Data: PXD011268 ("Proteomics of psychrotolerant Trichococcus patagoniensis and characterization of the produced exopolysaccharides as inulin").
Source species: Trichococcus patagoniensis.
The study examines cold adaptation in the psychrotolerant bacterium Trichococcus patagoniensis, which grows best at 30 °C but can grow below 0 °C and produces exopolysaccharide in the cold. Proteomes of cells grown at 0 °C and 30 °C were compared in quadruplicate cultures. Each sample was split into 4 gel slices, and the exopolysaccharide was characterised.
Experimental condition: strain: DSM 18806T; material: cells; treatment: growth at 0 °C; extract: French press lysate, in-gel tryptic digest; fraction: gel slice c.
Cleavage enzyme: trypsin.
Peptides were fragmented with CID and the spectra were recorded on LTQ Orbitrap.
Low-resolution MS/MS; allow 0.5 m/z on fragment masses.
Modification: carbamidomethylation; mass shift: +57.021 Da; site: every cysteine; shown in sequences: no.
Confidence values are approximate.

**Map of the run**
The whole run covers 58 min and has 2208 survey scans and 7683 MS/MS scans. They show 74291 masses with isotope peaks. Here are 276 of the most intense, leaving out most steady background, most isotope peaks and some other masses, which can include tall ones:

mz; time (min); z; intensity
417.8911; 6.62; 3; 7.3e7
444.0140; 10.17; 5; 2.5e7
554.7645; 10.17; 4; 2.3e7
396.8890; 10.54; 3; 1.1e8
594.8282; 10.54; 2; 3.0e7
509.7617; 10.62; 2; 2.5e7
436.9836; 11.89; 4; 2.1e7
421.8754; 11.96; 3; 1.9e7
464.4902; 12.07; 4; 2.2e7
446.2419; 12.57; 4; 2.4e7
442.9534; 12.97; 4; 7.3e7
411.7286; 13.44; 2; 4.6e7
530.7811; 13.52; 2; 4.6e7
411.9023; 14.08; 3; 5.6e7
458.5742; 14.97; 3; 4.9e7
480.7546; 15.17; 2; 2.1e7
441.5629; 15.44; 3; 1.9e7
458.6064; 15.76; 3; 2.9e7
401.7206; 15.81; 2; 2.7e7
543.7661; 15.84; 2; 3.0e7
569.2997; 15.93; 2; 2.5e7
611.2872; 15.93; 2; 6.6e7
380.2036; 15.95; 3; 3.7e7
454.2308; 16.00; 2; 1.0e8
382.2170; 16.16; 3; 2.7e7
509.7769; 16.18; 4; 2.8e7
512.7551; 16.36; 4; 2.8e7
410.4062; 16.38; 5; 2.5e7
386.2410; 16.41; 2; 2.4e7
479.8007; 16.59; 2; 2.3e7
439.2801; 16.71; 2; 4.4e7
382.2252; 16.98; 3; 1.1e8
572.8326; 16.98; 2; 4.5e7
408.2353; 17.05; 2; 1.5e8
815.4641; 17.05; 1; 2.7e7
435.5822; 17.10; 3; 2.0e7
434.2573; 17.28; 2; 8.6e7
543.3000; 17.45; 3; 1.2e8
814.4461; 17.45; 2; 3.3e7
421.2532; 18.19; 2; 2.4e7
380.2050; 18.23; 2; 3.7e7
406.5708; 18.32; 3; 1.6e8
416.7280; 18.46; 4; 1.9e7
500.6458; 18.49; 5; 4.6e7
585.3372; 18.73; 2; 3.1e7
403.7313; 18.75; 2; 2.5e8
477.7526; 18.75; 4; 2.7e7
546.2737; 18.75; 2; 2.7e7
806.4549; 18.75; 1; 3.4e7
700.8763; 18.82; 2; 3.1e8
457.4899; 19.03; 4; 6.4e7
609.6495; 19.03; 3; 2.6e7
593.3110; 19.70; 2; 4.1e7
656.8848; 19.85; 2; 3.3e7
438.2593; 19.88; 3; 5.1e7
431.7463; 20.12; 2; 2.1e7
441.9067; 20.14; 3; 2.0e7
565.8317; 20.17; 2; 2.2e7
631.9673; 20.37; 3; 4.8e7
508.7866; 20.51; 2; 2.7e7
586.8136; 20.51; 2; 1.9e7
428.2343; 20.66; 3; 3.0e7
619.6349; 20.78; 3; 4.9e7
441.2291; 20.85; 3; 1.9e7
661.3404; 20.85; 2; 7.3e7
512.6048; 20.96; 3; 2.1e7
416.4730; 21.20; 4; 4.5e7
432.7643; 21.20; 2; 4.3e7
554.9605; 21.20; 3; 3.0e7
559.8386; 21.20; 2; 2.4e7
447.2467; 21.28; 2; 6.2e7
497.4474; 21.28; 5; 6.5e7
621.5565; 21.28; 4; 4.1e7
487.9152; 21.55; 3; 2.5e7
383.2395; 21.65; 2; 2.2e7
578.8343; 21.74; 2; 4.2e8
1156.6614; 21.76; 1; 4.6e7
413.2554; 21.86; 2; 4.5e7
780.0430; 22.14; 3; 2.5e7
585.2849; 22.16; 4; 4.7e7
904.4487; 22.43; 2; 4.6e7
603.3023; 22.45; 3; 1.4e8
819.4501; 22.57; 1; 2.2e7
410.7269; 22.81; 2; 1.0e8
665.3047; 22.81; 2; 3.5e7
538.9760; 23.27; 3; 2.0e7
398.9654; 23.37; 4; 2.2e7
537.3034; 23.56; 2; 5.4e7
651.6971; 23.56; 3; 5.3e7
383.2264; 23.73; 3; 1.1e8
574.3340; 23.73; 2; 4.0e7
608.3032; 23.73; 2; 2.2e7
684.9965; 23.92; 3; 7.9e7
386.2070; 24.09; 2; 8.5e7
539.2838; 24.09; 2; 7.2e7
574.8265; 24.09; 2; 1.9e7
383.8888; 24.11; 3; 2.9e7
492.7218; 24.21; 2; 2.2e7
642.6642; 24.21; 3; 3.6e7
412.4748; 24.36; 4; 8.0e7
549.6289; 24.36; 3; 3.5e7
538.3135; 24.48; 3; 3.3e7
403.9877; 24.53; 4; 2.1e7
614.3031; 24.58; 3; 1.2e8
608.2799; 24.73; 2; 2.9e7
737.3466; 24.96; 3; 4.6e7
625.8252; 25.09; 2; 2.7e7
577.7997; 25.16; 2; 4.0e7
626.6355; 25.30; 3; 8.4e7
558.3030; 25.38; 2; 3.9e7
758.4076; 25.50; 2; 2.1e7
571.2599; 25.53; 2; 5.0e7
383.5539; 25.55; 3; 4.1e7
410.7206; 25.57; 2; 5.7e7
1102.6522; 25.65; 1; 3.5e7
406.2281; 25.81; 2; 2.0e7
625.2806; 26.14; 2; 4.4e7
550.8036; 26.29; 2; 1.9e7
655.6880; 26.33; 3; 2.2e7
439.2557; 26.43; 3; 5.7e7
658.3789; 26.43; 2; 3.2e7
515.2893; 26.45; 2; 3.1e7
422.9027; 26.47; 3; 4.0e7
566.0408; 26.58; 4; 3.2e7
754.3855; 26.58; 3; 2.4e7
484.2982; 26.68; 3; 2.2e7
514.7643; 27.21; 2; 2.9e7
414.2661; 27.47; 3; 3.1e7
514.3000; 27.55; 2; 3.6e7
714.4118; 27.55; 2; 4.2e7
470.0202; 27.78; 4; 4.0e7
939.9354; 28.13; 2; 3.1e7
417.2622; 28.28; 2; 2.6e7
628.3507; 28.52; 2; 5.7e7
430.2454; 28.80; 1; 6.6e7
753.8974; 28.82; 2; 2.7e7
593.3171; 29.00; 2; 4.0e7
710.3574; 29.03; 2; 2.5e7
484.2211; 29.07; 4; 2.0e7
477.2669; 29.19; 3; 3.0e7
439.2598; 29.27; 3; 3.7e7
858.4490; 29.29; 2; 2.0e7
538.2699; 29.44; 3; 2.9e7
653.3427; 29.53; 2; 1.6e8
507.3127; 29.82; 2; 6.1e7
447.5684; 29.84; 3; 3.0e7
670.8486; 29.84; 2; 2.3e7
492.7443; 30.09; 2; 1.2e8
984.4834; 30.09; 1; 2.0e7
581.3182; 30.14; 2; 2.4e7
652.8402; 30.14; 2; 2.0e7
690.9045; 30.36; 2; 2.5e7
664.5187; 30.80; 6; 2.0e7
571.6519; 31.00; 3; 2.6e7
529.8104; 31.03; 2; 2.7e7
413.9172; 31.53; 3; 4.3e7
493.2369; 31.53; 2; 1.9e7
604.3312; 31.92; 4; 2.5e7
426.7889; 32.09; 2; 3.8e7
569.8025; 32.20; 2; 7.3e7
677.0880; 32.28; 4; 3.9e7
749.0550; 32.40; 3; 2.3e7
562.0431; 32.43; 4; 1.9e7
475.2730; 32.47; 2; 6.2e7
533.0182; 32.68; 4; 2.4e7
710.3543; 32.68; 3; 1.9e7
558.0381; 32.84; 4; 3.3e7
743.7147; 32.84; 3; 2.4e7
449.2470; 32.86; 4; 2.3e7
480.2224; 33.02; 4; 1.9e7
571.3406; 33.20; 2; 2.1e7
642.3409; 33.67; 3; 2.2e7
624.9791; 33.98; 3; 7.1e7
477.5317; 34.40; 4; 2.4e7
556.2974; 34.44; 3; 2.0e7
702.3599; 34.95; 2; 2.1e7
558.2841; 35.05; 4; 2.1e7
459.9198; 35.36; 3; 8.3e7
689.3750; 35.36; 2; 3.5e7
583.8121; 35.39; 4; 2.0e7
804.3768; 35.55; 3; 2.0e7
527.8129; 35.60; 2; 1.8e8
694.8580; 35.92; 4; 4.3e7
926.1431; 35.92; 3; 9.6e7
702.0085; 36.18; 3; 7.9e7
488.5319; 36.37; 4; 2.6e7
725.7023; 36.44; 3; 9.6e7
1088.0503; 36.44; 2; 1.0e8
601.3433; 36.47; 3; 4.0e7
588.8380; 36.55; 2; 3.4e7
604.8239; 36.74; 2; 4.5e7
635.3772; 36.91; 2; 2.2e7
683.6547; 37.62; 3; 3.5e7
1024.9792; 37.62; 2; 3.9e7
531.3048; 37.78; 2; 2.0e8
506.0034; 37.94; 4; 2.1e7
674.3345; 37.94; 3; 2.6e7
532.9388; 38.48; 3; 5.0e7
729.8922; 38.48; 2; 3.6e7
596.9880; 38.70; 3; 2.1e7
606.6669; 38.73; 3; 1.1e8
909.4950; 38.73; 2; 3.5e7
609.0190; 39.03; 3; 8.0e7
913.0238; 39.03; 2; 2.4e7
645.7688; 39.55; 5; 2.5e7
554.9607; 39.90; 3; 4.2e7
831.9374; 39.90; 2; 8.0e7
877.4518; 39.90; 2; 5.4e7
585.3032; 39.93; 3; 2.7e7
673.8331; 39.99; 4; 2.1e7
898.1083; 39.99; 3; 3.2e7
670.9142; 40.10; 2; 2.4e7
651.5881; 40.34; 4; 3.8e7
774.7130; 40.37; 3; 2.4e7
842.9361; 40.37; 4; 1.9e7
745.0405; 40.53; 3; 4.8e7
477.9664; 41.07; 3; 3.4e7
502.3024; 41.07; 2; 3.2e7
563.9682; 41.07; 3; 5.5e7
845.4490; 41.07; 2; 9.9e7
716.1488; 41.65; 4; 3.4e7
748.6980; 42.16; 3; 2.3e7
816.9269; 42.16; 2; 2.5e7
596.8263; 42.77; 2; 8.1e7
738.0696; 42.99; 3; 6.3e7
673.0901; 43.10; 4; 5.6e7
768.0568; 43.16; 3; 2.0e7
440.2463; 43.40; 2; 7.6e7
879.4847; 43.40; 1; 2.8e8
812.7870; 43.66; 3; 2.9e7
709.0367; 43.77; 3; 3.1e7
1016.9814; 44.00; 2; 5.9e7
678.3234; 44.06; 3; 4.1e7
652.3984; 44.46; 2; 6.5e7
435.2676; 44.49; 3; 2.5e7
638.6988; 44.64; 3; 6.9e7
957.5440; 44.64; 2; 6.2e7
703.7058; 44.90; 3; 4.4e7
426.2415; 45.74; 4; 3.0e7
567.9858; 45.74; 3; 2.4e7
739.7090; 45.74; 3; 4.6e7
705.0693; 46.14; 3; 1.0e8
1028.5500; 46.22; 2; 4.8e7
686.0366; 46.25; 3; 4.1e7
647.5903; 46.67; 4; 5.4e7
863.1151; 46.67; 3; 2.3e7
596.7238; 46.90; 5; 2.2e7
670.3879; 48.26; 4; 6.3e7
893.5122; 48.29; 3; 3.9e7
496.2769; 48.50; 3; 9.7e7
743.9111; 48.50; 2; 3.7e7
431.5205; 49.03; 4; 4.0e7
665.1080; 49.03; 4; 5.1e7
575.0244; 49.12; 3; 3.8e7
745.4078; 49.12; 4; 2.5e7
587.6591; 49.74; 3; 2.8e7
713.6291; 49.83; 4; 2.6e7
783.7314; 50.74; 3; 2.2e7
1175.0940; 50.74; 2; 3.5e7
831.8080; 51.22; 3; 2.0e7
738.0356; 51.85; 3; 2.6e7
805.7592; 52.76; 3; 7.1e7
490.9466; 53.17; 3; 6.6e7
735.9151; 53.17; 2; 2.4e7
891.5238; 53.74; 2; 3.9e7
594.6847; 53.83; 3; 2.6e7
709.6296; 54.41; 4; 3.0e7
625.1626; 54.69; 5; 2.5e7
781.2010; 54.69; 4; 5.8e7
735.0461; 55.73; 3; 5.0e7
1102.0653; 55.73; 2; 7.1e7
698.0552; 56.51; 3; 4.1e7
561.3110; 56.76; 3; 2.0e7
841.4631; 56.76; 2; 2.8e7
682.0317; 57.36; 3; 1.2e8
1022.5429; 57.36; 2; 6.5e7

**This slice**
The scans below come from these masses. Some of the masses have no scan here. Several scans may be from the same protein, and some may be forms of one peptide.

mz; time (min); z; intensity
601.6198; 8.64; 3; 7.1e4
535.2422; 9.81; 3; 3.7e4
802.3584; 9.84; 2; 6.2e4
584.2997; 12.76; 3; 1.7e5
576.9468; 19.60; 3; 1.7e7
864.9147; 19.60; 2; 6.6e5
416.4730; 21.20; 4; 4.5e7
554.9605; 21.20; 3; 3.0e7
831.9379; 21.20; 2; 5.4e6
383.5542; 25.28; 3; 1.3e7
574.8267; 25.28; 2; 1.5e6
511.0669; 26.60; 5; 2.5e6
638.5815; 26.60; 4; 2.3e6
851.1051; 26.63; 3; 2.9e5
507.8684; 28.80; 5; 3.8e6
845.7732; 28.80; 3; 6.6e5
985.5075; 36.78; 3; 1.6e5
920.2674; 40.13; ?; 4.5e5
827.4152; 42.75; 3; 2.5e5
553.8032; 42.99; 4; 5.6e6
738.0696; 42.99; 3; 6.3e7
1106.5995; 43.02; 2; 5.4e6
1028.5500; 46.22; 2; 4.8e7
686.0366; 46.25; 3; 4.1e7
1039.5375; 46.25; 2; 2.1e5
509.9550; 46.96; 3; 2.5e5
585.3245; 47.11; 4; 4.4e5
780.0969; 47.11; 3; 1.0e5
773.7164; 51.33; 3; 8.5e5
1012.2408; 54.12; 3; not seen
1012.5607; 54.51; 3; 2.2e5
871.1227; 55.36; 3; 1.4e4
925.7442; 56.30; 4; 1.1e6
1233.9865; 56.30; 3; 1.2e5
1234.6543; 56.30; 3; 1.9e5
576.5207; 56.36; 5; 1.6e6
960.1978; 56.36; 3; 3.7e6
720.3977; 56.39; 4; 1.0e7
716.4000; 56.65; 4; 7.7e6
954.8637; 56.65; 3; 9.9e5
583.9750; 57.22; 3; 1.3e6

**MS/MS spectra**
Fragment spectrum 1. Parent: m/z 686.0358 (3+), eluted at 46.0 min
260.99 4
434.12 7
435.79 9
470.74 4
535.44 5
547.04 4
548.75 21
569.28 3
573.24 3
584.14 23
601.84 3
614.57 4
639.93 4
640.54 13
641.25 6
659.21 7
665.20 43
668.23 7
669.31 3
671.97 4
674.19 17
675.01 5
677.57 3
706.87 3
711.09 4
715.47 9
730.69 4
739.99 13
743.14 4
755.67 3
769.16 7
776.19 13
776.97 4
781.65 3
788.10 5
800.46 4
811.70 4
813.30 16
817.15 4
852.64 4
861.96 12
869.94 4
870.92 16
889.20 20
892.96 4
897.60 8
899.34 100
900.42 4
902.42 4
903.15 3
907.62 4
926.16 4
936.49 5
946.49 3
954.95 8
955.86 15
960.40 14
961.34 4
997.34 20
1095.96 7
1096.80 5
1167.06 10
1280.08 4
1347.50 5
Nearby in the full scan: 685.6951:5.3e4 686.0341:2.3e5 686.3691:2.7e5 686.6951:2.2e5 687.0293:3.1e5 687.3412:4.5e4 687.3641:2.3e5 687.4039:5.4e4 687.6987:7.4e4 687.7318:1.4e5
Explained peaks:
899.34: y17-17(2+) or y17-18(2+)
584.14: b11(2+)
548.75: b10(2+)
997.34: b9
889.20: y8
955.86: b18(2+)
960.40: y9
640.54: b12(2+)
776.19: y7
434.12: y4
769.16: b7
961.34: y9 isotope
547.04: y5
Candidates: {"IQEVEGIEVVAINDLTDAK": "99%"}
Source protein: Glyceraldehyde-3-phosphate dehydrogenase (C8U37_105161, A0A2T5IN64)

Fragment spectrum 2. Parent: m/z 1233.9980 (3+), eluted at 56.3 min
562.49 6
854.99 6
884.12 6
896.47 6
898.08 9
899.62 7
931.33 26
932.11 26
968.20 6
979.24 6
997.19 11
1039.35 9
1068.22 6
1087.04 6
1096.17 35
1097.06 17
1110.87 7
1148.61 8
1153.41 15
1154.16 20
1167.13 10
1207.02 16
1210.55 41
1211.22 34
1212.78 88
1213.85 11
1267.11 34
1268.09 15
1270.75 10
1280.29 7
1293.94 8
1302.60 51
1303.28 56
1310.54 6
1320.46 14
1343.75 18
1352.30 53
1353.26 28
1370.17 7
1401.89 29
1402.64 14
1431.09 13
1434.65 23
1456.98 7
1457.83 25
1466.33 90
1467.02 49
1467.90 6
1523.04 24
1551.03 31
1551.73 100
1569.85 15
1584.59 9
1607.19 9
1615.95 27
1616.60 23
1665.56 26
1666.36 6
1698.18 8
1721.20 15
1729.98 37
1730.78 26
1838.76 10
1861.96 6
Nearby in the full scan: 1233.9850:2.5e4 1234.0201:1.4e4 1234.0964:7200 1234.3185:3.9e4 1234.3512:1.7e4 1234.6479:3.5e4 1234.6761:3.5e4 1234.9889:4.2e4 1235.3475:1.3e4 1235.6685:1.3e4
Explained peaks:
1551.73: y28(2+)
1466.33: y26(2+)
1352.30: y24(2+)
1302.60: y23(2+)
1210.55: y21(2+)
1729.98: y31(2+)
1096.17: y19(2+)
1267.11: y22(2+)
1401.89: y25(2+)
1615.95: y29(2+)
931.33: y16(2+)
1665.56: y30(2+)
1523.04: y27(2+)
1569.85: b28(2+)
1153.41: y20(2+)
1402.64: y12
1431.09: b26(2+)
1838.76: b17
1039.35: y18(2+)
1110.87: y30(3+)
1310.54: b24(2+)
1087.04: y19-18(2+)
562.49: y5
1861.96: y16
Candidates: {"IQEVEGIEVVAINDLTDAKM(ox)LAHLLKYDTTQGR": "90%"}
Source protein: Glyceraldehyde-3-phosphate dehydrogenase (C8U37_105161, A0A2T5IN64)

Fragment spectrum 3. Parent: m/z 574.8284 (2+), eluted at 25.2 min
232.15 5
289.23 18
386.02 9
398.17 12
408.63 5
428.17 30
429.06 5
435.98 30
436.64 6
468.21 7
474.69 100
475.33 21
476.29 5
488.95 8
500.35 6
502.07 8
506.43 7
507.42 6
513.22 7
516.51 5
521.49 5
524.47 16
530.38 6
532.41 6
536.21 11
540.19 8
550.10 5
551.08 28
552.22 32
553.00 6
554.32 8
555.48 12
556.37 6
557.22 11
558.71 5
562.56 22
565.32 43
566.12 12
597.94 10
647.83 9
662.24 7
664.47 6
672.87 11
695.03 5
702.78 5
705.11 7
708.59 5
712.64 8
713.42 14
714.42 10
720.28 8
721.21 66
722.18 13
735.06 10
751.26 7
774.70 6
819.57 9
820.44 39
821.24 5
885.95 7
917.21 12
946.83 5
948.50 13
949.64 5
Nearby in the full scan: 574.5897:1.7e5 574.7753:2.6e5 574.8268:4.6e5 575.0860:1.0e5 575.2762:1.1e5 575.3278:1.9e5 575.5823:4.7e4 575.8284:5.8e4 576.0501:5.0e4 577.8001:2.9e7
Explained peaks:
474.69: y9(2+)
721.21: y7
820.44: y8
435.98: y4
428.17: b4
551.08: y5
524.47: y10(2+)
713.42: b7
948.50: y9
722.18: y7 isotope
917.21: b9
468.21: b5-17
232.15: y2
949.64: y9 isotope
429.06: b4 isotope
Candidates: {"TVKVGIN(deam)GFGR": "98%"}
Source protein: Glyceraldehyde-3-phosphate dehydrogenase (C8U37_105161, A0A2T5IN64)

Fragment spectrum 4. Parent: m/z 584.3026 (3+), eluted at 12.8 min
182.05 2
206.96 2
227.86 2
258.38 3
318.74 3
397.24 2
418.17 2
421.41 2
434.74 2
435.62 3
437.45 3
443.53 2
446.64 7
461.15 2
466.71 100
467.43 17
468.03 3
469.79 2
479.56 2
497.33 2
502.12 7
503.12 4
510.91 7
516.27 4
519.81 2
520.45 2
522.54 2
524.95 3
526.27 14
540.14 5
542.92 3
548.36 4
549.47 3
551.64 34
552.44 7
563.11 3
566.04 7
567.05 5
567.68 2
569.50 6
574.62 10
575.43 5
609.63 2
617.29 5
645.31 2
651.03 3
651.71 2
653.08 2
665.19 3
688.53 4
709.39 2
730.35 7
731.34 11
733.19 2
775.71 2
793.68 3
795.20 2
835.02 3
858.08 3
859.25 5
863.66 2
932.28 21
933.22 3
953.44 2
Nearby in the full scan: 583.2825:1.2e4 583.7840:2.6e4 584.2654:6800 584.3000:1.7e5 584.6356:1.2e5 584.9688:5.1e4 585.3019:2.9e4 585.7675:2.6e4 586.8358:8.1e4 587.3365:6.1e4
Explained peaks: nothing assigned
Candidates: not identified

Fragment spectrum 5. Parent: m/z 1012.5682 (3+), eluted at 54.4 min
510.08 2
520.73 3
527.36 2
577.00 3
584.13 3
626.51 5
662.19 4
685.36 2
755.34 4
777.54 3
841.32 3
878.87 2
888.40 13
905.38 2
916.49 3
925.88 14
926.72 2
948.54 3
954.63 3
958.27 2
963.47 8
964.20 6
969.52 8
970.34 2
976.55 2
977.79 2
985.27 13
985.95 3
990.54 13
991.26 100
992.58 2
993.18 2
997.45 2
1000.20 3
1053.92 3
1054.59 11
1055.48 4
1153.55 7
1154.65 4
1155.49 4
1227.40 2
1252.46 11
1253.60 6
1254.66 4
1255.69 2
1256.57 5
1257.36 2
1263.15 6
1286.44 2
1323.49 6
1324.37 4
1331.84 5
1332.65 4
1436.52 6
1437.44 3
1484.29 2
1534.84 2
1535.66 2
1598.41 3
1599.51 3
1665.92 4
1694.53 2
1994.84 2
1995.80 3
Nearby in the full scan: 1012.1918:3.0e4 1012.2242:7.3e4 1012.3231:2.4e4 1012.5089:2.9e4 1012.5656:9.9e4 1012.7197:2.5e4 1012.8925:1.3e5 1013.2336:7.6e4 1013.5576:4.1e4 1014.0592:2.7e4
Explained peaks:
991.26: y18(2+)
925.88: b25(3+)
888.40: b24(3+)
1252.46: b11
1054.59: b9
969.52: y8
1153.55: b10
1253.60: b11 isotope
1263.15: b23(2+)
1256.57: y11
1331.84: b24(2+)
1155.49: y10
1665.92: b15
1154.65: b10 isotope
755.34: b6
841.32: y7
520.73: y9(2+)
1995.80: b18 isotope
970.34: y8 isotope
527.36: b4
685.36: y12(2+)
1994.84: b18
Candidates: {"RIQEVEGIEVVAINDLTDAKM(ox)LAHLLK with an M+1 precursor": "99%"}
Source protein: Glyceraldehyde-3-phosphate dehydrogenase (C8U37_105161, A0A2T5IN64)

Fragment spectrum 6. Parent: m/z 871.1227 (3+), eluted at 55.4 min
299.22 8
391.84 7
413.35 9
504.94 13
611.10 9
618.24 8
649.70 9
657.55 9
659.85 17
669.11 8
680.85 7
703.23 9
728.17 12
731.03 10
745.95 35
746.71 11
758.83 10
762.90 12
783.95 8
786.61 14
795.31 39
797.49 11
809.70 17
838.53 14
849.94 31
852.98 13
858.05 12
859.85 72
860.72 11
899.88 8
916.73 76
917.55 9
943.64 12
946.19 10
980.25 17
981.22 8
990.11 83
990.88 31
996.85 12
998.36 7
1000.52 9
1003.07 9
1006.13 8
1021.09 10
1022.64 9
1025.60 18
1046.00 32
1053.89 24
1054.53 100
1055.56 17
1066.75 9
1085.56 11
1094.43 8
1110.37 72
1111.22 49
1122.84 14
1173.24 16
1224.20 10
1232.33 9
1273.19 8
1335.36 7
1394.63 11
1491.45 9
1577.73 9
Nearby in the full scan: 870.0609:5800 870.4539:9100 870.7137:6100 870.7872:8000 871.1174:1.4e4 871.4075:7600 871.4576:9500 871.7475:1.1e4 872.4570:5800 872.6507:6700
Explained peaks:
1054.53: y17(2+)
990.11: y16(2+)
916.73: y15(2+)
859.85: y14(2+)
1110.37: y18(2+)
795.31: y13(2+)
745.95: y12(2+)
786.61: y13-18(2+)
1232.33: y21(2+)
703.23: y17(3+)
783.95: y19(3+)
998.36: y8-18
Candidates: {"FGGEIQFIEVPFTEIQEEIKEK with an M+1 precursor": "85%"}
Source protein: Probable tRNA sulfurtransferase (thiI, A0A2T5IR58)

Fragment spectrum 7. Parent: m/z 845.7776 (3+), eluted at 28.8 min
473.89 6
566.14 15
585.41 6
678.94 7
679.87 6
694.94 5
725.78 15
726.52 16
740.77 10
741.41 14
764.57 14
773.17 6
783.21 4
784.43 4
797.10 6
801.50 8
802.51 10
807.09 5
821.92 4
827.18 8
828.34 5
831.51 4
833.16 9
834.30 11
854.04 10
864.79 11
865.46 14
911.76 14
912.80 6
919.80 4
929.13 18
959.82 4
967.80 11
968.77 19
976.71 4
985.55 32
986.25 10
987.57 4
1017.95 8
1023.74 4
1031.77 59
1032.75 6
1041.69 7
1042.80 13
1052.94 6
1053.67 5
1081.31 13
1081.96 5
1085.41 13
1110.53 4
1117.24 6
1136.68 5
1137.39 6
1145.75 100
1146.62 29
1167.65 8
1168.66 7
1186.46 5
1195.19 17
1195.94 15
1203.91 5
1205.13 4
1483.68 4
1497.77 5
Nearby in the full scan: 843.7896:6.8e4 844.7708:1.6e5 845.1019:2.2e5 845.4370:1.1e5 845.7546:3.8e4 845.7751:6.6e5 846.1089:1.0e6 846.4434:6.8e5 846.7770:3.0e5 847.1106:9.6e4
Explained peaks:
1145.75: b20(2+)
1031.77: b18(2+)
985.55: y17(2+)
929.13: y16(2+)
1195.19: b21(2+)
566.14: b5
725.78: y13(2+)
1085.41: b9
1081.31: b19(2+)
864.79: y15(2+)
740.77: y19(3+)
802.51: y21(3+)
1110.53: y19(2+)
Candidates: {"MLAHLLKYDTTQGRFNGDVEVK": "99%"}
Source protein: Glyceraldehyde-3-phosphate dehydrogenase (C8U37_105161, A0A2T5IN64)

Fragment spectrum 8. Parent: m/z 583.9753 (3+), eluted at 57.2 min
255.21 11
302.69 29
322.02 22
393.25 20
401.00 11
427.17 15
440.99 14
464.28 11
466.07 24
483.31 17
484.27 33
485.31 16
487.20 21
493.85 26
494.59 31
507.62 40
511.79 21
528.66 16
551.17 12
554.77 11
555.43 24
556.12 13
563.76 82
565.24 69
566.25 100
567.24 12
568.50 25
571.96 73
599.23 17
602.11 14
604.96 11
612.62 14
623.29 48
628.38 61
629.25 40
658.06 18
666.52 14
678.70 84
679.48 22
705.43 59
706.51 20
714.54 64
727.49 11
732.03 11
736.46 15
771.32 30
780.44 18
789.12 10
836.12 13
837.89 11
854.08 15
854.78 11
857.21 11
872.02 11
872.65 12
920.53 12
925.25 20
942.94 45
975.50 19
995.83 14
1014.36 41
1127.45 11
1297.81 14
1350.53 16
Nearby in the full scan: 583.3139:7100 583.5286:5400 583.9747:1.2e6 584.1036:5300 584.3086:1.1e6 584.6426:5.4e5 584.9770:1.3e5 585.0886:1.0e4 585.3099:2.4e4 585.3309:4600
Explained peaks:
714.54: b14(2+)
623.29: y5
1014.36: b10
507.62: b10(2+)
771.32: b7
555.43: b11-18(2+)
322.02: y2
393.25: y3
658.06: b6
1350.53: y12
736.46: y6
1127.45: b11
Candidates: {"ATNLEELTAAIETAFR": "99%"}
Source protein: D-alanine--D-alanine ligase (ddl, A0A2T5IF54)

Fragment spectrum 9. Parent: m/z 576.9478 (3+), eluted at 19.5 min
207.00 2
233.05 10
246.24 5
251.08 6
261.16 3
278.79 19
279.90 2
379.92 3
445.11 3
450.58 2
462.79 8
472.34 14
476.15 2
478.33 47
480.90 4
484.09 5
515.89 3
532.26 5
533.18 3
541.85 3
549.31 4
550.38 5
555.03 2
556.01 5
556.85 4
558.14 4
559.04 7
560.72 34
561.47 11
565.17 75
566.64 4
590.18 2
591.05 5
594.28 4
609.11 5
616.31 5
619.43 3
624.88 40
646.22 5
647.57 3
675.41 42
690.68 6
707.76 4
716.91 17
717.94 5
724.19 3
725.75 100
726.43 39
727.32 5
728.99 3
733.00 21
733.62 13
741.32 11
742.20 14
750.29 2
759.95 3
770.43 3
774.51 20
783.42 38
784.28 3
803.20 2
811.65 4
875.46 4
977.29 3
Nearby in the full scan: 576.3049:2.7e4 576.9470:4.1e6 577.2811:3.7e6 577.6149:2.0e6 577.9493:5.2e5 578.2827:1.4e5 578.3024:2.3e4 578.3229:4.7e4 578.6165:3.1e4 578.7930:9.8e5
Explained peaks:
725.75: y13(2+)
675.41: y12(2+)
624.88: y11(2+)
783.42: y14(2+)
560.72: y10(2+)
774.51: y14-18(2+)
716.91: y13-18(2+)
742.20: b13(2+)
251.08: a2
609.11: b5
646.22: y6
246.24: y2
532.26: y9(2+)
Candidates: {"YDTTQGRFNGDVEVK": "99%"}
Source protein: Glyceraldehyde-3-phosphate dehydrogenase (C8U37_105161, A0A2T5IN64)

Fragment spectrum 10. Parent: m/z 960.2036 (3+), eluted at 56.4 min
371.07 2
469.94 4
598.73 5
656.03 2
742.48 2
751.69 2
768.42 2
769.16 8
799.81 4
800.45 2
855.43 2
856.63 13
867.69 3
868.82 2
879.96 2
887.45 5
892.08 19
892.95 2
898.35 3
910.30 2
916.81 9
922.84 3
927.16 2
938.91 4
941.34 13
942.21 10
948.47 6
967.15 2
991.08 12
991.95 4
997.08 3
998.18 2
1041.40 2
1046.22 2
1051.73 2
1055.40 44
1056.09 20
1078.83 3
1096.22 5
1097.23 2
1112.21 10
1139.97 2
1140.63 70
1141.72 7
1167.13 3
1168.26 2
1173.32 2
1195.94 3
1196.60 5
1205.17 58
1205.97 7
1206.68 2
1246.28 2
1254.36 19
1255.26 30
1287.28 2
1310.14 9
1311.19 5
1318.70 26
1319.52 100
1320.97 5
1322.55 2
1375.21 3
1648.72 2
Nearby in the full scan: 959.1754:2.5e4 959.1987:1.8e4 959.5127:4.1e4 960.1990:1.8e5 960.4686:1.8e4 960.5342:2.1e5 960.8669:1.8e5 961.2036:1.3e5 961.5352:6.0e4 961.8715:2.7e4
Relative to scan 2, the neutral mass is about 821.38 Da lighter. Shared peaks include scan 2's b24(2+). Shifted by that mass, divided by the ion's charge: scan 2's y21(2+) to 799.81 (y14(2+) here), y22(2+) to 856.63 (y15(2+) here), y23(2+) to 892.08 (y16(2+) here), y24(2+) to 941.34 (y17(2+) here), y25(2+) to 991.08 (y18(2+) here).
Explained peaks:
1319.52: y24(2+)
1140.63: y21(2+)
1205.17: y22(2+)
1055.40: y19(2+)
892.08: y16(2+)
941.34: y17(2+)
856.63: y15(2+)
991.08: y18(2+)
1112.21: y20(2+)
1310.14: b24(2+)
769.16: b7
799.81: y14(2+)
898.35: b8
922.84: y25(3+)
879.96: y24(3+)
Candidates: {"IQEVEGIEVVAINDLTDAKM(ox)LAHLLK": "90%"}
Source protein: Glyceraldehyde-3-phosphate dehydrogenase (C8U37_105161, A0A2T5IN64)

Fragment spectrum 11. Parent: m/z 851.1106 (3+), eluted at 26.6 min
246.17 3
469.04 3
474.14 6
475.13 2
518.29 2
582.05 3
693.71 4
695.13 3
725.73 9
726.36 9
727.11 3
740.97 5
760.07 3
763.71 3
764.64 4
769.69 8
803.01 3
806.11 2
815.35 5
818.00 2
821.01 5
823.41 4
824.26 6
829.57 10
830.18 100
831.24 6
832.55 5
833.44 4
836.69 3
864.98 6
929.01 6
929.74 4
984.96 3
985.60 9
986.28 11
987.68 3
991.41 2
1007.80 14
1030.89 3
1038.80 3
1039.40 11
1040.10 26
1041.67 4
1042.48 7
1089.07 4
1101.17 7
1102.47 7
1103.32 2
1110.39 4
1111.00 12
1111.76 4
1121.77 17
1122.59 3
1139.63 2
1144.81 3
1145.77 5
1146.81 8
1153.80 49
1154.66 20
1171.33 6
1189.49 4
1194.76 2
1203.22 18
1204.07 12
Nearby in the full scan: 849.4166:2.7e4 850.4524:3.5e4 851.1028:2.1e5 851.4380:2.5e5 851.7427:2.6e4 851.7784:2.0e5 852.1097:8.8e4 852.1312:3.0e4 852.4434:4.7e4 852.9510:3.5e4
Relative to scan 7, this peptide measures about 16.00 Da heavier. Shared peaks include that scan's y13(2+), y15(2+), y16(2+), y17(2+) and y19(2+). Moved by the same mass, divided by the ion's charge: scan 7's b5 to 582.05, b18(2+) to 1039.40, b19(2+) to 1089.07, b20(2+) to 1153.80, b21(2+) to 1203.22.
Explained peaks:
1153.80: b20(2+)
1203.22: b21(2+)
1111.00: y19(2+)
1039.40: b18(2+)
986.28: b8
725.73: y13(2+)
985.60: y17(2+)
474.14: y4
929.01: y16(2+)
864.98: y15(2+)
1089.07: b19(2+)
582.05: b5
760.07: y7
469.04: b4
246.17: y2
475.13: y4 isotope
Candidates: {"M(ox)LAHLLKYDTTQGRFNGDVEVK": "99%"}
Source protein: Glyceraldehyde-3-phosphate dehydrogenase (C8U37_105161, A0A2T5IN64)

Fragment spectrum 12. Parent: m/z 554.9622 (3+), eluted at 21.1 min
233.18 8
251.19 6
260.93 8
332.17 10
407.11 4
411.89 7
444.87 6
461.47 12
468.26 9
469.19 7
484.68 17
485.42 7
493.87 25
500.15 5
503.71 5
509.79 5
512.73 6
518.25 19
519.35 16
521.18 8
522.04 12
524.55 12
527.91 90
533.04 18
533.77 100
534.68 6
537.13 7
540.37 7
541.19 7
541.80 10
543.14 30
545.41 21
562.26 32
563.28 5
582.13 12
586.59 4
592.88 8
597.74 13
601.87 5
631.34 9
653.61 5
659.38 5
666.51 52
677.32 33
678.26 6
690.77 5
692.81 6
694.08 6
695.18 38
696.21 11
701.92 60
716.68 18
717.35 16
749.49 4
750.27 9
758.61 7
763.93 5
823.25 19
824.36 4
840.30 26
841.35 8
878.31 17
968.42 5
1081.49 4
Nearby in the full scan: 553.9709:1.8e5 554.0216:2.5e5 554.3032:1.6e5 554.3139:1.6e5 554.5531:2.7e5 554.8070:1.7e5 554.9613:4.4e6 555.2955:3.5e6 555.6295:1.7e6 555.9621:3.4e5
Explained peaks:
701.92: y12(2+)
666.51: y11(2+)
695.18: b6
677.32: y6
562.26: y5
840.30: y7
493.87: b8(2+)
823.25: b7 or y7-17
716.68: b12(2+)
484.68: y8(2+) or b8-18(2+)
597.74: y10(2+)
582.13: b5
696.21: b6 isotope
332.17: b3
468.26: y12(3+)
260.93: b2
841.35: y7 isotope
233.18: a2
758.61: y13(2+)
678.26: y6 isotope
601.87: b10(2+)
563.28: y5 isotope
1081.49: y9
Candidates: {"M(ox)LAHLLKYDTTQGR": "99%"}
Source protein: Glyceraldehyde-3-phosphate dehydrogenase (C8U37_105161, A0A2T5IN64)

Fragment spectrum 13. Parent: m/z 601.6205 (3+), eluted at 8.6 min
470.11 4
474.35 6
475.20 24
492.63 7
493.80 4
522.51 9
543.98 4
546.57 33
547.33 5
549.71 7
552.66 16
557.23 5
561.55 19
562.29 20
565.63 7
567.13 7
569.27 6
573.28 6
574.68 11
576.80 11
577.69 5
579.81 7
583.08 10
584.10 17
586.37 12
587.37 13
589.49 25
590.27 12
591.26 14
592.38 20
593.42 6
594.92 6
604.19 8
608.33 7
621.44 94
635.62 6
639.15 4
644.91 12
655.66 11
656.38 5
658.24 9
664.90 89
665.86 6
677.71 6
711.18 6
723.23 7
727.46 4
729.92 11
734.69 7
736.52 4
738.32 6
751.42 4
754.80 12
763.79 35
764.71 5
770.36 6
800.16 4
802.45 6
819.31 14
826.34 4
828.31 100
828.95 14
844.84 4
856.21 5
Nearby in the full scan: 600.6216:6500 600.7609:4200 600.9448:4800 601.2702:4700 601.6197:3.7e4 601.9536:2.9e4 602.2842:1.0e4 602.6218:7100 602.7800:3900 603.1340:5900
Explained peaks:
828.31: b16(2+)
621.44: b12(2+)
664.90: b13(2+)
763.79: b15(2+)
475.20: y4
562.29: y5
819.31: y7
656.38: b7
727.46: b8
Candidates: {"AKQAADAAEKQESPTEE": "99%"}
Source protein: Protein translocase subunit SecA (secA, A0A2T5IMH3)

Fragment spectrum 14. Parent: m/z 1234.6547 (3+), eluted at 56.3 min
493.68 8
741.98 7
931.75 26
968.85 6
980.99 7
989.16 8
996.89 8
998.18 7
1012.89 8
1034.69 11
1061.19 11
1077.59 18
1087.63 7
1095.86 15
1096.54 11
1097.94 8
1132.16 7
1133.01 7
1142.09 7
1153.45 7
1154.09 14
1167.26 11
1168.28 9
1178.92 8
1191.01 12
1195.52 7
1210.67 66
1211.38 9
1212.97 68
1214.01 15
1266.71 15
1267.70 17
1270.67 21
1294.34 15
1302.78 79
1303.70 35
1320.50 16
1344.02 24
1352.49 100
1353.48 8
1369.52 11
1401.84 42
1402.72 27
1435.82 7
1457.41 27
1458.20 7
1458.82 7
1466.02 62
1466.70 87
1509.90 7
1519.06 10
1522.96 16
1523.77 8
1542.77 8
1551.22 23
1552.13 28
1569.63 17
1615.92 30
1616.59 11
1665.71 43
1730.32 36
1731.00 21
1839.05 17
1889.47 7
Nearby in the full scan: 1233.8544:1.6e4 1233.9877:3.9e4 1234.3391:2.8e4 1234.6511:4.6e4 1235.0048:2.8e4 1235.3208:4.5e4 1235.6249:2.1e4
Explained peaks:
1352.49: y24(2+)
1466.70: y26(2+)
1302.78: y23(2+)
1210.67: y21(2+)
1665.71: y30(2+)
1401.84: y25(2+)
1730.32: y31(2+)
1615.92: y29(2+)
1457.41: y26-18(2+)
931.75: y16(2+)
1551.22: y28(2+)
1077.59: y29(3+)
1839.05: b17
1569.63: b28(2+)
1522.96: y27(2+)
1095.86: y19(2+)
1034.69: y28(3+)
1096.54: b10
989.16: y17(2+)
1509.90: b14
1153.45: y20(2+)
Candidates: {"IQEVEGIEVVAINDLTDAKM(ox)LAHLLKYDTTQGR with an M+2 precursor": "98%"}
Source protein: Glyceraldehyde-3-phosphate dehydrogenase (C8U37_105161, A0A2T5IN64)

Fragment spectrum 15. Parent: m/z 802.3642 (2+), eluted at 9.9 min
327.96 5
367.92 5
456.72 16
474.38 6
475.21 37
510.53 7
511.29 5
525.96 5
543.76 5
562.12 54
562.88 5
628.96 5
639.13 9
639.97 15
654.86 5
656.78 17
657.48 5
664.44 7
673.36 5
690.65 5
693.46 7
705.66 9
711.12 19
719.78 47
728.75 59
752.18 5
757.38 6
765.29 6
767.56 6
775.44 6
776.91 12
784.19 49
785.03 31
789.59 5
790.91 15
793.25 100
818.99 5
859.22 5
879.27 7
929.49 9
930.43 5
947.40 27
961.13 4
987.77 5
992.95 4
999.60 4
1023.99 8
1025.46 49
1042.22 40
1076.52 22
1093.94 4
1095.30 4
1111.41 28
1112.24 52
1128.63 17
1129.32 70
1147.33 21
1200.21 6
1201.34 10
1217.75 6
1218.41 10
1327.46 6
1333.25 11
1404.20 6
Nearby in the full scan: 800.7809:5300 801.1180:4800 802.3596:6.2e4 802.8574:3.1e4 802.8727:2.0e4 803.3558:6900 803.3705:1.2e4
Relative to scan 13, the neutral mass is about 199.13 Da lighter. The peaks in common include that scan's y4 and y5. Shifted by that mass, divided by the ion's charge: scan 13's b16(2+) to 728.75 (b14(2+) here).
Explained peaks:
793.25: parent-18(2+)
1129.32: b11
728.75: b14(2+)
562.12: y5
1112.24: b11-17
1042.22: b10
475.21: y4
1111.41: b11-18
947.40: y8
1076.52: y9
1147.33: y10
639.97: b7-17
1333.25: y12
1201.34: y11-17
1218.41: y11
639.13: b7-18
1327.46: b13
367.92: b4-18
Candidates: {"QAADAAEKQESPTEE": "99%"}
Source protein: Protein translocase subunit SecA (secA, A0A2T5IMH3)

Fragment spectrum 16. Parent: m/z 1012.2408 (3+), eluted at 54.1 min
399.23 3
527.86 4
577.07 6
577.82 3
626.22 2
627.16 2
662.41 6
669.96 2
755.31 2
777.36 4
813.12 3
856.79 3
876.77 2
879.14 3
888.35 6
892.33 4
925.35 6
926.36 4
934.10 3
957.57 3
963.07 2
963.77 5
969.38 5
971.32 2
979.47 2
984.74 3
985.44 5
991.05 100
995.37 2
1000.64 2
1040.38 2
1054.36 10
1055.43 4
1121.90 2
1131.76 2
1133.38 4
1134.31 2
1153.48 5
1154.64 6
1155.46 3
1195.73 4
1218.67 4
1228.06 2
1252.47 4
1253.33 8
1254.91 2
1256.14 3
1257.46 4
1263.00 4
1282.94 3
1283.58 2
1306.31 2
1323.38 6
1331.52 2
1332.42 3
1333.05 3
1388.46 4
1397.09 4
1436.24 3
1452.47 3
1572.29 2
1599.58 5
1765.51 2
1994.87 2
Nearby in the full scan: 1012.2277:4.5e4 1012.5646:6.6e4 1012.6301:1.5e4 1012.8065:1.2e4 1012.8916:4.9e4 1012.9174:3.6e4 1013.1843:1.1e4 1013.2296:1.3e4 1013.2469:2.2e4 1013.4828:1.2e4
Compared with scan 10, this peptide measures about 156.11 Da heavier. The peaks in common include that scan's y16(2+) and y18(2+). Shifted by that mass: that scan's b7 to 925.35 (b8 here), b8 to 1054.36 (b9 here).
Explained peaks:
991.05: y18(2+)
1054.36: b9
925.35: b8
969.38: y8
1153.48: b10
1252.47: b11
926.36: b8 isotope
1263.00: b23(2+)
892.33: y16(2+)
1994.87: b18
626.22: b5
755.31: b6
1040.38: y9
Candidates: {"RIQEVEGIEVVAINDLTDAKM(ox)LAHLLK": "90%"}
Source protein: Glyceraldehyde-3-phosphate dehydrogenase (C8U37_105161, A0A2T5IN64)

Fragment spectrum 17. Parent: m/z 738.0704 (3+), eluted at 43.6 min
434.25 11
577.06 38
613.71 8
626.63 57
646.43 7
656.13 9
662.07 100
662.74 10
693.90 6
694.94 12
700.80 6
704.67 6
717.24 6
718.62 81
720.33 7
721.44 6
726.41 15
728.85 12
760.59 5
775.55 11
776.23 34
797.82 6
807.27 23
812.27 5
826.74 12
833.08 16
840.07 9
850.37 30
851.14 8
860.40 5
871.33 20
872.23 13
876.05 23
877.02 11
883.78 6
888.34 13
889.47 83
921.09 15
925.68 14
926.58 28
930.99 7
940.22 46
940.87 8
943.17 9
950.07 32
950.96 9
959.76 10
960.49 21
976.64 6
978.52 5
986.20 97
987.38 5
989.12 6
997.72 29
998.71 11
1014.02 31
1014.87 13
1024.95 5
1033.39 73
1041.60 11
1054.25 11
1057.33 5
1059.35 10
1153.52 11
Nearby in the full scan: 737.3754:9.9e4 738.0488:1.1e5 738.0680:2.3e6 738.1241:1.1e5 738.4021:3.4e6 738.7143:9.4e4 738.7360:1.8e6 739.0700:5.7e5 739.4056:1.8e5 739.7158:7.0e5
Compared with scan 1, the neutral mass is about 156.10 Da heavier. The peaks in common include scan 1's y4, y8 and y9. Shifted by that mass, divided by the ion's charge: scan 1's b7 to 925.68 (b8 here), b9 to 1153.52 (b10 here), b12(2+) to 718.62 (b13(2+) here).
Explained peaks:
889.47: y8
718.62: b13(2+)
1033.39: b19(2+)
626.63: b11(2+) or b5
940.22: b17(2+)
577.06: b10(2+)
776.23: y7 or b14(2+)
960.49: y9
925.68: b8
1153.52: b10
434.25: y4
662.74: b12(2+)
700.80: y13(2+)
989.12: b18-18(2+)
812.27: b7
Candidates: {"RIQEVEGIEVVAINDLTDAK": "99%"}
Source protein: Glyceraldehyde-3-phosphate dehydrogenase (C8U37_105161, A0A2T5IN64)

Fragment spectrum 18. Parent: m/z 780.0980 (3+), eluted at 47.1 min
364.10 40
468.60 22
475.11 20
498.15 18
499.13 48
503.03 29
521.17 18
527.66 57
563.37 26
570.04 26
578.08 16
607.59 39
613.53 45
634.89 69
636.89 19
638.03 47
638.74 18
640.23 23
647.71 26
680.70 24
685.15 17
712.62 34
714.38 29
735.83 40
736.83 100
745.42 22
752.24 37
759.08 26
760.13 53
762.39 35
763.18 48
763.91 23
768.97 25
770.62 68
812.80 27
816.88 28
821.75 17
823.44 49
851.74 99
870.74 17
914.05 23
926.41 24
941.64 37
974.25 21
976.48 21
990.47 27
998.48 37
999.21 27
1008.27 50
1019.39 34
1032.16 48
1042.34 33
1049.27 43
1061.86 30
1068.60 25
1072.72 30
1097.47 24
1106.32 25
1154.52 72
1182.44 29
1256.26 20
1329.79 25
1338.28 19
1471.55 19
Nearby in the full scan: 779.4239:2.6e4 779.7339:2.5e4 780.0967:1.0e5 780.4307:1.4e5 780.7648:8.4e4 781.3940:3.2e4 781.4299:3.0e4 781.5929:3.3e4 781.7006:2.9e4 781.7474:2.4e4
Explained peaks:
1154.52: y10
1049.27: y19(2+)
364.10: b6(2+)
816.88: b15(2+)
990.47: y18-18(2+)
768.97: y14-18(2+)
1097.47: y9
870.74: y16(2+)
578.08: y10(2+)
Candidates: {"KIVEEKGLSSLGFEDALLSFR": "90%"}
Source protein: Xaa-Pro aminopeptidase (C8U37_10998, A0A2T5IKI3)

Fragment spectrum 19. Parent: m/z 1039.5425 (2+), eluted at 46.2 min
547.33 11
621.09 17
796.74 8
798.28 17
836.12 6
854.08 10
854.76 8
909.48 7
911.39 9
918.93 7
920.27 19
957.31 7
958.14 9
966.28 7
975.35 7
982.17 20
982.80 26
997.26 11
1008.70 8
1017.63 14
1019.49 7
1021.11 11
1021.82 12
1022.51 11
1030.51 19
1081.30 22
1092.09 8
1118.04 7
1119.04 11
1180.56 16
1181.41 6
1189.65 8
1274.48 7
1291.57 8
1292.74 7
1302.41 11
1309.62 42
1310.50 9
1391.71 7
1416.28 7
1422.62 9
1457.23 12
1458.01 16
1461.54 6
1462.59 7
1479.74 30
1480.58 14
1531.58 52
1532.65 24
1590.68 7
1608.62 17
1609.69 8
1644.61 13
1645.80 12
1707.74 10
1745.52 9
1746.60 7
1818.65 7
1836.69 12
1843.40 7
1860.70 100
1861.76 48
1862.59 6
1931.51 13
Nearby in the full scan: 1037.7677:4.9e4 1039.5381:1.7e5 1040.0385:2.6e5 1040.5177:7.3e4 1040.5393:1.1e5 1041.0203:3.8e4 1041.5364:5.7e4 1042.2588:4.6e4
Explained peaks:
1860.70: b17
1531.58: b14
1861.76: b17 isotope
1309.62: y12
1479.74: y14
982.80: y18(2+)
1532.65: b14 isotope
1030.51: parent-18(2+)
920.27: b8
1608.62: y15
1480.58: y14 isotope
1644.61: b15
1836.69: y17
1645.80: b15 isotope
547.33: y5
1302.41: b12
1707.74: y16
1310.50: y12 isotope
1422.62: y13
1745.52: b16
1609.69: y15 isotope
1291.57: y12-18
1189.65: b11
1019.49: b9
1292.74: y12-18 isotope
1462.59: y14-17
918.93: y17(2+)
1590.68: y15-18
1818.65: y17-18
1746.60: b16 isotope
1274.48: a12
1461.54: y14-18
Candidates: {"IQEVEGIEVVAINDLTDAK and a sodium ion in place of a proton (+21.982 Da), position not fixed by the fragments": "90%"}
Source protein: Glyceraldehyde-3-phosphate dehydrogenase (C8U37_105161, A0A2T5IN64)

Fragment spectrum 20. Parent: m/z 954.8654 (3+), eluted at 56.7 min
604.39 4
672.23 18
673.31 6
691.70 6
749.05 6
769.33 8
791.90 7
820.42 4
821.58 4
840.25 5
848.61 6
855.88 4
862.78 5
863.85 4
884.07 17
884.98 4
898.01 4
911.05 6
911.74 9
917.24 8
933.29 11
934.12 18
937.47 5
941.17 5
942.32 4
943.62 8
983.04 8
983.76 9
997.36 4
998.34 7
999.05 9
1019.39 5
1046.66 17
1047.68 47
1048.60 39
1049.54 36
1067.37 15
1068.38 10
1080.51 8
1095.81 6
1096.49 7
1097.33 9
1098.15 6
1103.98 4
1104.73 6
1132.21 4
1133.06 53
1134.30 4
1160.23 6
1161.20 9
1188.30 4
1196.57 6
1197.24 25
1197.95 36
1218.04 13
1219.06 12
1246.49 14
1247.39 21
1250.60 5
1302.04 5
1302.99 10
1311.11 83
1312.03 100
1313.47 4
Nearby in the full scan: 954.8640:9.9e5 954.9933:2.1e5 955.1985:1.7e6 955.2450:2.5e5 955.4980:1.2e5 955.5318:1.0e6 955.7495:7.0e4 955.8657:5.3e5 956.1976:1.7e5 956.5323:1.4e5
Compared with scan 10, this peptide measures about 16.01 Da lighter. Recurring here: scan 10's b7. Shifted by that mass, divided by the ion's charge: that scan's y14(2+) to 791.90, y15(2+) to 848.61, y16(2+) to 884.07, y17(2+) to 933.29, y18(2+) to 983.04.
Explained peaks:
1311.11: y24(2+)
1133.06: y21(2+)
1047.68: y19(2+)
1197.24: y22(2+)
884.07: y16(2+)
1246.49: y23(2+)
933.29: y17(2+)
769.33: b7
983.04: y18(2+)
1096.49: b10
791.90: y14(2+)
848.61: y15(2+)
Candidates: {"IQEVEGIEVVAINDLTDAKMLAHLLK": "99%"}
Source protein: Glyceraldehyde-3-phosphate dehydrogenase (C8U37_105161, A0A2T5IN64)

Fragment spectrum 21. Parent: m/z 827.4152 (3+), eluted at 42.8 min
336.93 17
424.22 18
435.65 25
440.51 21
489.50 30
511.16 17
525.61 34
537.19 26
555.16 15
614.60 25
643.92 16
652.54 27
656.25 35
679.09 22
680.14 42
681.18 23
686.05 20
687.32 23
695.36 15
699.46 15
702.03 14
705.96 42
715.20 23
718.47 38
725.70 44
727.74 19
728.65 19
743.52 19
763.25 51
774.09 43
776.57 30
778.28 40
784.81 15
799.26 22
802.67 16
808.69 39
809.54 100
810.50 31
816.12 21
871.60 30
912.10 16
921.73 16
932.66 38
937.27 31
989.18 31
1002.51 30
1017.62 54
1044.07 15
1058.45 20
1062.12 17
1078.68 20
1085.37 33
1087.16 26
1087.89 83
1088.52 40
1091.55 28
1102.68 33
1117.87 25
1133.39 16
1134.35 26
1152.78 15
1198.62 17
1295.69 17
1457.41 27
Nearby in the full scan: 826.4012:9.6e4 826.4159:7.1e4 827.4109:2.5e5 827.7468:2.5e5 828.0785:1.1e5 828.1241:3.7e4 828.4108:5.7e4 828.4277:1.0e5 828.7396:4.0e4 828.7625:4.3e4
Explained peaks: nothing assigned
Candidates: unidentified

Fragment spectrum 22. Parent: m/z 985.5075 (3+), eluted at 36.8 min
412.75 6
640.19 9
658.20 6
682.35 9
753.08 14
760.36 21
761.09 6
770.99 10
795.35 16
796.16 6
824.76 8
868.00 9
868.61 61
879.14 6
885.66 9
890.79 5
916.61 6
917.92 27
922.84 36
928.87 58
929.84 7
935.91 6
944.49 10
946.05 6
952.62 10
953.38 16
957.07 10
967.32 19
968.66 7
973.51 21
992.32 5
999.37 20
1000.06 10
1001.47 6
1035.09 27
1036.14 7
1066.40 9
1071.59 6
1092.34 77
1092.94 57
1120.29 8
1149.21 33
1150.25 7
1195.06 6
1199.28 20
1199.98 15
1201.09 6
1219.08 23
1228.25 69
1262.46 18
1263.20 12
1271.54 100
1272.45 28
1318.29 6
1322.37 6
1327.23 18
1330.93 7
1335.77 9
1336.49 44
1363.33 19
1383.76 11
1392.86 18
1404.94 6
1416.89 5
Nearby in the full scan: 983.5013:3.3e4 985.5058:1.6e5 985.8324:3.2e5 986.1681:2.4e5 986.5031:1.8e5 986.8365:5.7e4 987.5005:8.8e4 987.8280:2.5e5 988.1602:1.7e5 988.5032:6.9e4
Explained peaks:
1271.54: y25(2+)
1092.34: y21(2+)
1228.25: y24(2+)
868.61: y17(2+)
928.87: y27(3+)
1336.49: y26(2+)
1149.21: y22(2+)
1035.09: y20(2+)
917.92: y18(2+)
1219.08: y24-18(2+)
760.36: y15(2+)
999.37: y19(2+)
1392.86: y27(2+)
1327.23: y26-18(2+)
795.35: y8
953.38: y10
1199.98: y23(2+)
1383.76: y27-18(2+)
952.62: y28(3+)
640.19: b7-18
1066.40: y11
682.35: y14(2+)
824.76: y16(2+)
1120.29: b11
1001.47: b19(2+)
796.16: y8 isotope
658.20: b7
1195.06: b24(2+)
1071.59: b21-18(2+)
1404.94: b28(2+)
935.91: b18-18(2+)
Candidates: {"VALESGTIDAYVSERPEAISASAANSAFK": "99%"}
Source protein: Amino acid ABC transporter substrate-binding protein (PAAT family) (C8U37_101212, A0A2T5IRC8)

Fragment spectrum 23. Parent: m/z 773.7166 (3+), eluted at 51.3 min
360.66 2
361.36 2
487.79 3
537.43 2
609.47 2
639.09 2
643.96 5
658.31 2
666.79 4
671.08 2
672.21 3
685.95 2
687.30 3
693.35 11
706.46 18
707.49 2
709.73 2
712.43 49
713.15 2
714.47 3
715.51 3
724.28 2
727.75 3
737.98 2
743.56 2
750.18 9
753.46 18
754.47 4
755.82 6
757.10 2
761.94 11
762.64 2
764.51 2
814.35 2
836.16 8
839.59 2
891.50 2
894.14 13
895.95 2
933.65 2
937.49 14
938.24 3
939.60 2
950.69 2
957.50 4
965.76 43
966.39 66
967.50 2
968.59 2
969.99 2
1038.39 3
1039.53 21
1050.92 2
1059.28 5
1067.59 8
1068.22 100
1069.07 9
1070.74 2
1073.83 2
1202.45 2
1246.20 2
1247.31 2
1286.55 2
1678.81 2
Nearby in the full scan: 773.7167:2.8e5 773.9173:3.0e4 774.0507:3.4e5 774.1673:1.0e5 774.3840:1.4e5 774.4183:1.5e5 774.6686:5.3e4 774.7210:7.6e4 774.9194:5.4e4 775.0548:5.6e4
Explained peaks:
1068.22: y19(2+)
966.39: y17(2+)
712.43: y19(3+)
1039.53: y18(2+)
937.49: y16(2+)
894.14: y15(2+)
693.35: y18(3+)
750.18: y20(3+)
658.31: y11(2+)
891.50: b9
1678.81: b16
Candidates: {"ALGFGSDDQILEIFGDHESLR": "99%"}
Source protein: DNA-directed RNA polymerase subunit beta (rpoB, A0A2T5IJE2)

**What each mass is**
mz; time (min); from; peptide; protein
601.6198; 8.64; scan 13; AKQAADAAEKQESPTEE; secA
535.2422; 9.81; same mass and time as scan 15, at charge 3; QAADAAEKQESPTEE; secA
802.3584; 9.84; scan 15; QAADAAEKQESPTEE; secA
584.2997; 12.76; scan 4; unlabelled; -
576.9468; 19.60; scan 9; YDTTQGRFNGDVEVK; Glyceraldehyde-3-phosphate dehydrogenase (A0A2T5IN64)
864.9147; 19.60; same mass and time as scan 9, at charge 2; YDTTQGRFNGDVEVK; Glyceraldehyde-3-phosphate dehydrogenase (A0A2T5IN64)
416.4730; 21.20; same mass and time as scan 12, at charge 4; M(ox)LAHLLKYDTTQGR; Glyceraldehyde-3-phosphate dehydrogenase (A0A2T5IN64)
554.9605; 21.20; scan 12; M(ox)LAHLLKYDTTQGR; Glyceraldehyde-3-phosphate dehydrogenase (A0A2T5IN64)
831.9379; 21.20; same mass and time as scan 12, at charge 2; M(ox)LAHLLKYDTTQGR; Glyceraldehyde-3-phosphate dehydrogenase (A0A2T5IN64)
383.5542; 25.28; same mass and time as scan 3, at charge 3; TVKVGIN(deam)GFGR; Glyceraldehyde-3-phosphate dehydrogenase (A0A2T5IN64)
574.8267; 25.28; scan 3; TVKVGIN(deam)GFGR; Glyceraldehyde-3-phosphate dehydrogenase (A0A2T5IN64)
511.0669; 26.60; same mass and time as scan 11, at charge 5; M(ox)LAHLLKYDTTQGRFNGDVEVK; Glyceraldehyde-3-phosphate dehydrogenase (A0A2T5IN64)
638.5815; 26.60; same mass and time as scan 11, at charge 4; M(ox)LAHLLKYDTTQGRFNGDVEVK; Glyceraldehyde-3-phosphate dehydrogenase (A0A2T5IN64)
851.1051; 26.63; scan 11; M(ox)LAHLLKYDTTQGRFNGDVEVK; Glyceraldehyde-3-phosphate dehydrogenase (A0A2T5IN64)
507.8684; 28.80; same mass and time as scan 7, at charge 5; MLAHLLKYDTTQGRFNGDVEVK; Glyceraldehyde-3-phosphate dehydrogenase (A0A2T5IN64)
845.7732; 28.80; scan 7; MLAHLLKYDTTQGRFNGDVEVK; Glyceraldehyde-3-phosphate dehydrogenase (A0A2T5IN64)
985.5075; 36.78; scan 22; VALESGTIDAYVSERPEAISASAANSAFK; Amino acid ABC transporter substrate-binding protein (PAAT family) (A0A2T5IRC8)
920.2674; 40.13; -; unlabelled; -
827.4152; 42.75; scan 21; unlabelled; -
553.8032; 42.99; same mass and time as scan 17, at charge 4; RIQEVEGIEVVAINDLTDAK; Glyceraldehyde-3-phosphate dehydrogenase (A0A2T5IN64)
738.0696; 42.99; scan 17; RIQEVEGIEVVAINDLTDAK; Glyceraldehyde-3-phosphate dehydrogenase (A0A2T5IN64)
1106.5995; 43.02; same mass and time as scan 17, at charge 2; RIQEVEGIEVVAINDLTDAK; Glyceraldehyde-3-phosphate dehydrogenase (A0A2T5IN64)
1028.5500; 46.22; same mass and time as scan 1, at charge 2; IQEVEGIEVVAINDLTDAK; Glyceraldehyde-3-phosphate dehydrogenase (A0A2T5IN64)
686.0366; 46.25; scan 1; IQEVEGIEVVAINDLTDAK; Glyceraldehyde-3-phosphate dehydrogenase (A0A2T5IN64)
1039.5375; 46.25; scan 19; IQEVEGIEVVAINDLTDAK + a sodium ion in place of a proton (+21.982 Da) (site open); Glyceraldehyde-3-phosphate dehydrogenase (A0A2T5IN64)
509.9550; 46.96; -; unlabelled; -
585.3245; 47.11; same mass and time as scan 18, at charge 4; KIVEEKGLSSLGFEDALLSFR; Xaa-Pro aminopeptidase (A0A2T5IKI3)
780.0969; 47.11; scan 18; KIVEEKGLSSLGFEDALLSFR; Xaa-Pro aminopeptidase (A0A2T5IKI3)
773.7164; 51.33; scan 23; ALGFGSDDQILEIFGDHESLR; rpoB
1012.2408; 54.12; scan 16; RIQEVEGIEVVAINDLTDAKM(ox)LAHLLK; Glyceraldehyde-3-phosphate dehydrogenase (A0A2T5IN64)
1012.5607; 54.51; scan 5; RIQEVEGIEVVAINDLTDAKM(ox)LAHLLK with an M+1 precursor; Glyceraldehyde-3-phosphate dehydrogenase (A0A2T5IN64)
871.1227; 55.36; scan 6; FGGEIQFIEVPFTEIQEEIKEK with an M+1 precursor; thiI
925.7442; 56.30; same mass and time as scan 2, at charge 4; IQEVEGIEVVAINDLTDAKM(ox)LAHLLKYDTTQGR; Glyceraldehyde-3-phosphate dehydrogenase (A0A2T5IN64)
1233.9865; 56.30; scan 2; IQEVEGIEVVAINDLTDAKM(ox)LAHLLKYDTTQGR; Glyceraldehyde-3-phosphate dehydrogenase (A0A2T5IN64)
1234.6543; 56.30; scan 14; IQEVEGIEVVAINDLTDAKM(ox)LAHLLKYDTTQGR with an M+2 precursor; Glyceraldehyde-3-phosphate dehydrogenase (A0A2T5IN64)
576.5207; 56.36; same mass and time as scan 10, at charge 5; IQEVEGIEVVAINDLTDAKM(ox)LAHLLK; Glyceraldehyde-3-phosphate dehydrogenase (A0A2T5IN64)
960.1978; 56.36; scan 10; IQEVEGIEVVAINDLTDAKM(ox)LAHLLK; Glyceraldehyde-3-phosphate dehydrogenase (A0A2T5IN64)
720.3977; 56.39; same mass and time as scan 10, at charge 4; IQEVEGIEVVAINDLTDAKM(ox)LAHLLK; Glyceraldehyde-3-phosphate dehydrogenase (A0A2T5IN64)
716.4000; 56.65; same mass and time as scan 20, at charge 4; IQEVEGIEVVAINDLTDAKMLAHLLK; Glyceraldehyde-3-phosphate dehydrogenase (A0A2T5IN64)
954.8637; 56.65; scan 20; IQEVEGIEVVAINDLTDAKMLAHLLK; Glyceraldehyde-3-phosphate dehydrogenase (A0A2T5IN64)
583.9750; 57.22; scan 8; ATNLEELTAAIETAFR; ddl

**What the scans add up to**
- Scans 1, 2, 3, 5, 7, 9, 10, 11, 12, 14, 16, 17, 19 and 20: 9 peptides of Glyceraldehyde-3-phosphate dehydrogenase (C8U37_105161, A0A2T5IN64). These scans cover residues 2-12 and 20-61 of its 333 residues.
- Scans 13 and 15: 2 peptides of Protein translocase subunit SecA (secA, A0A2T5IMH3). These scans cover residues 833-849 of its 849 residues.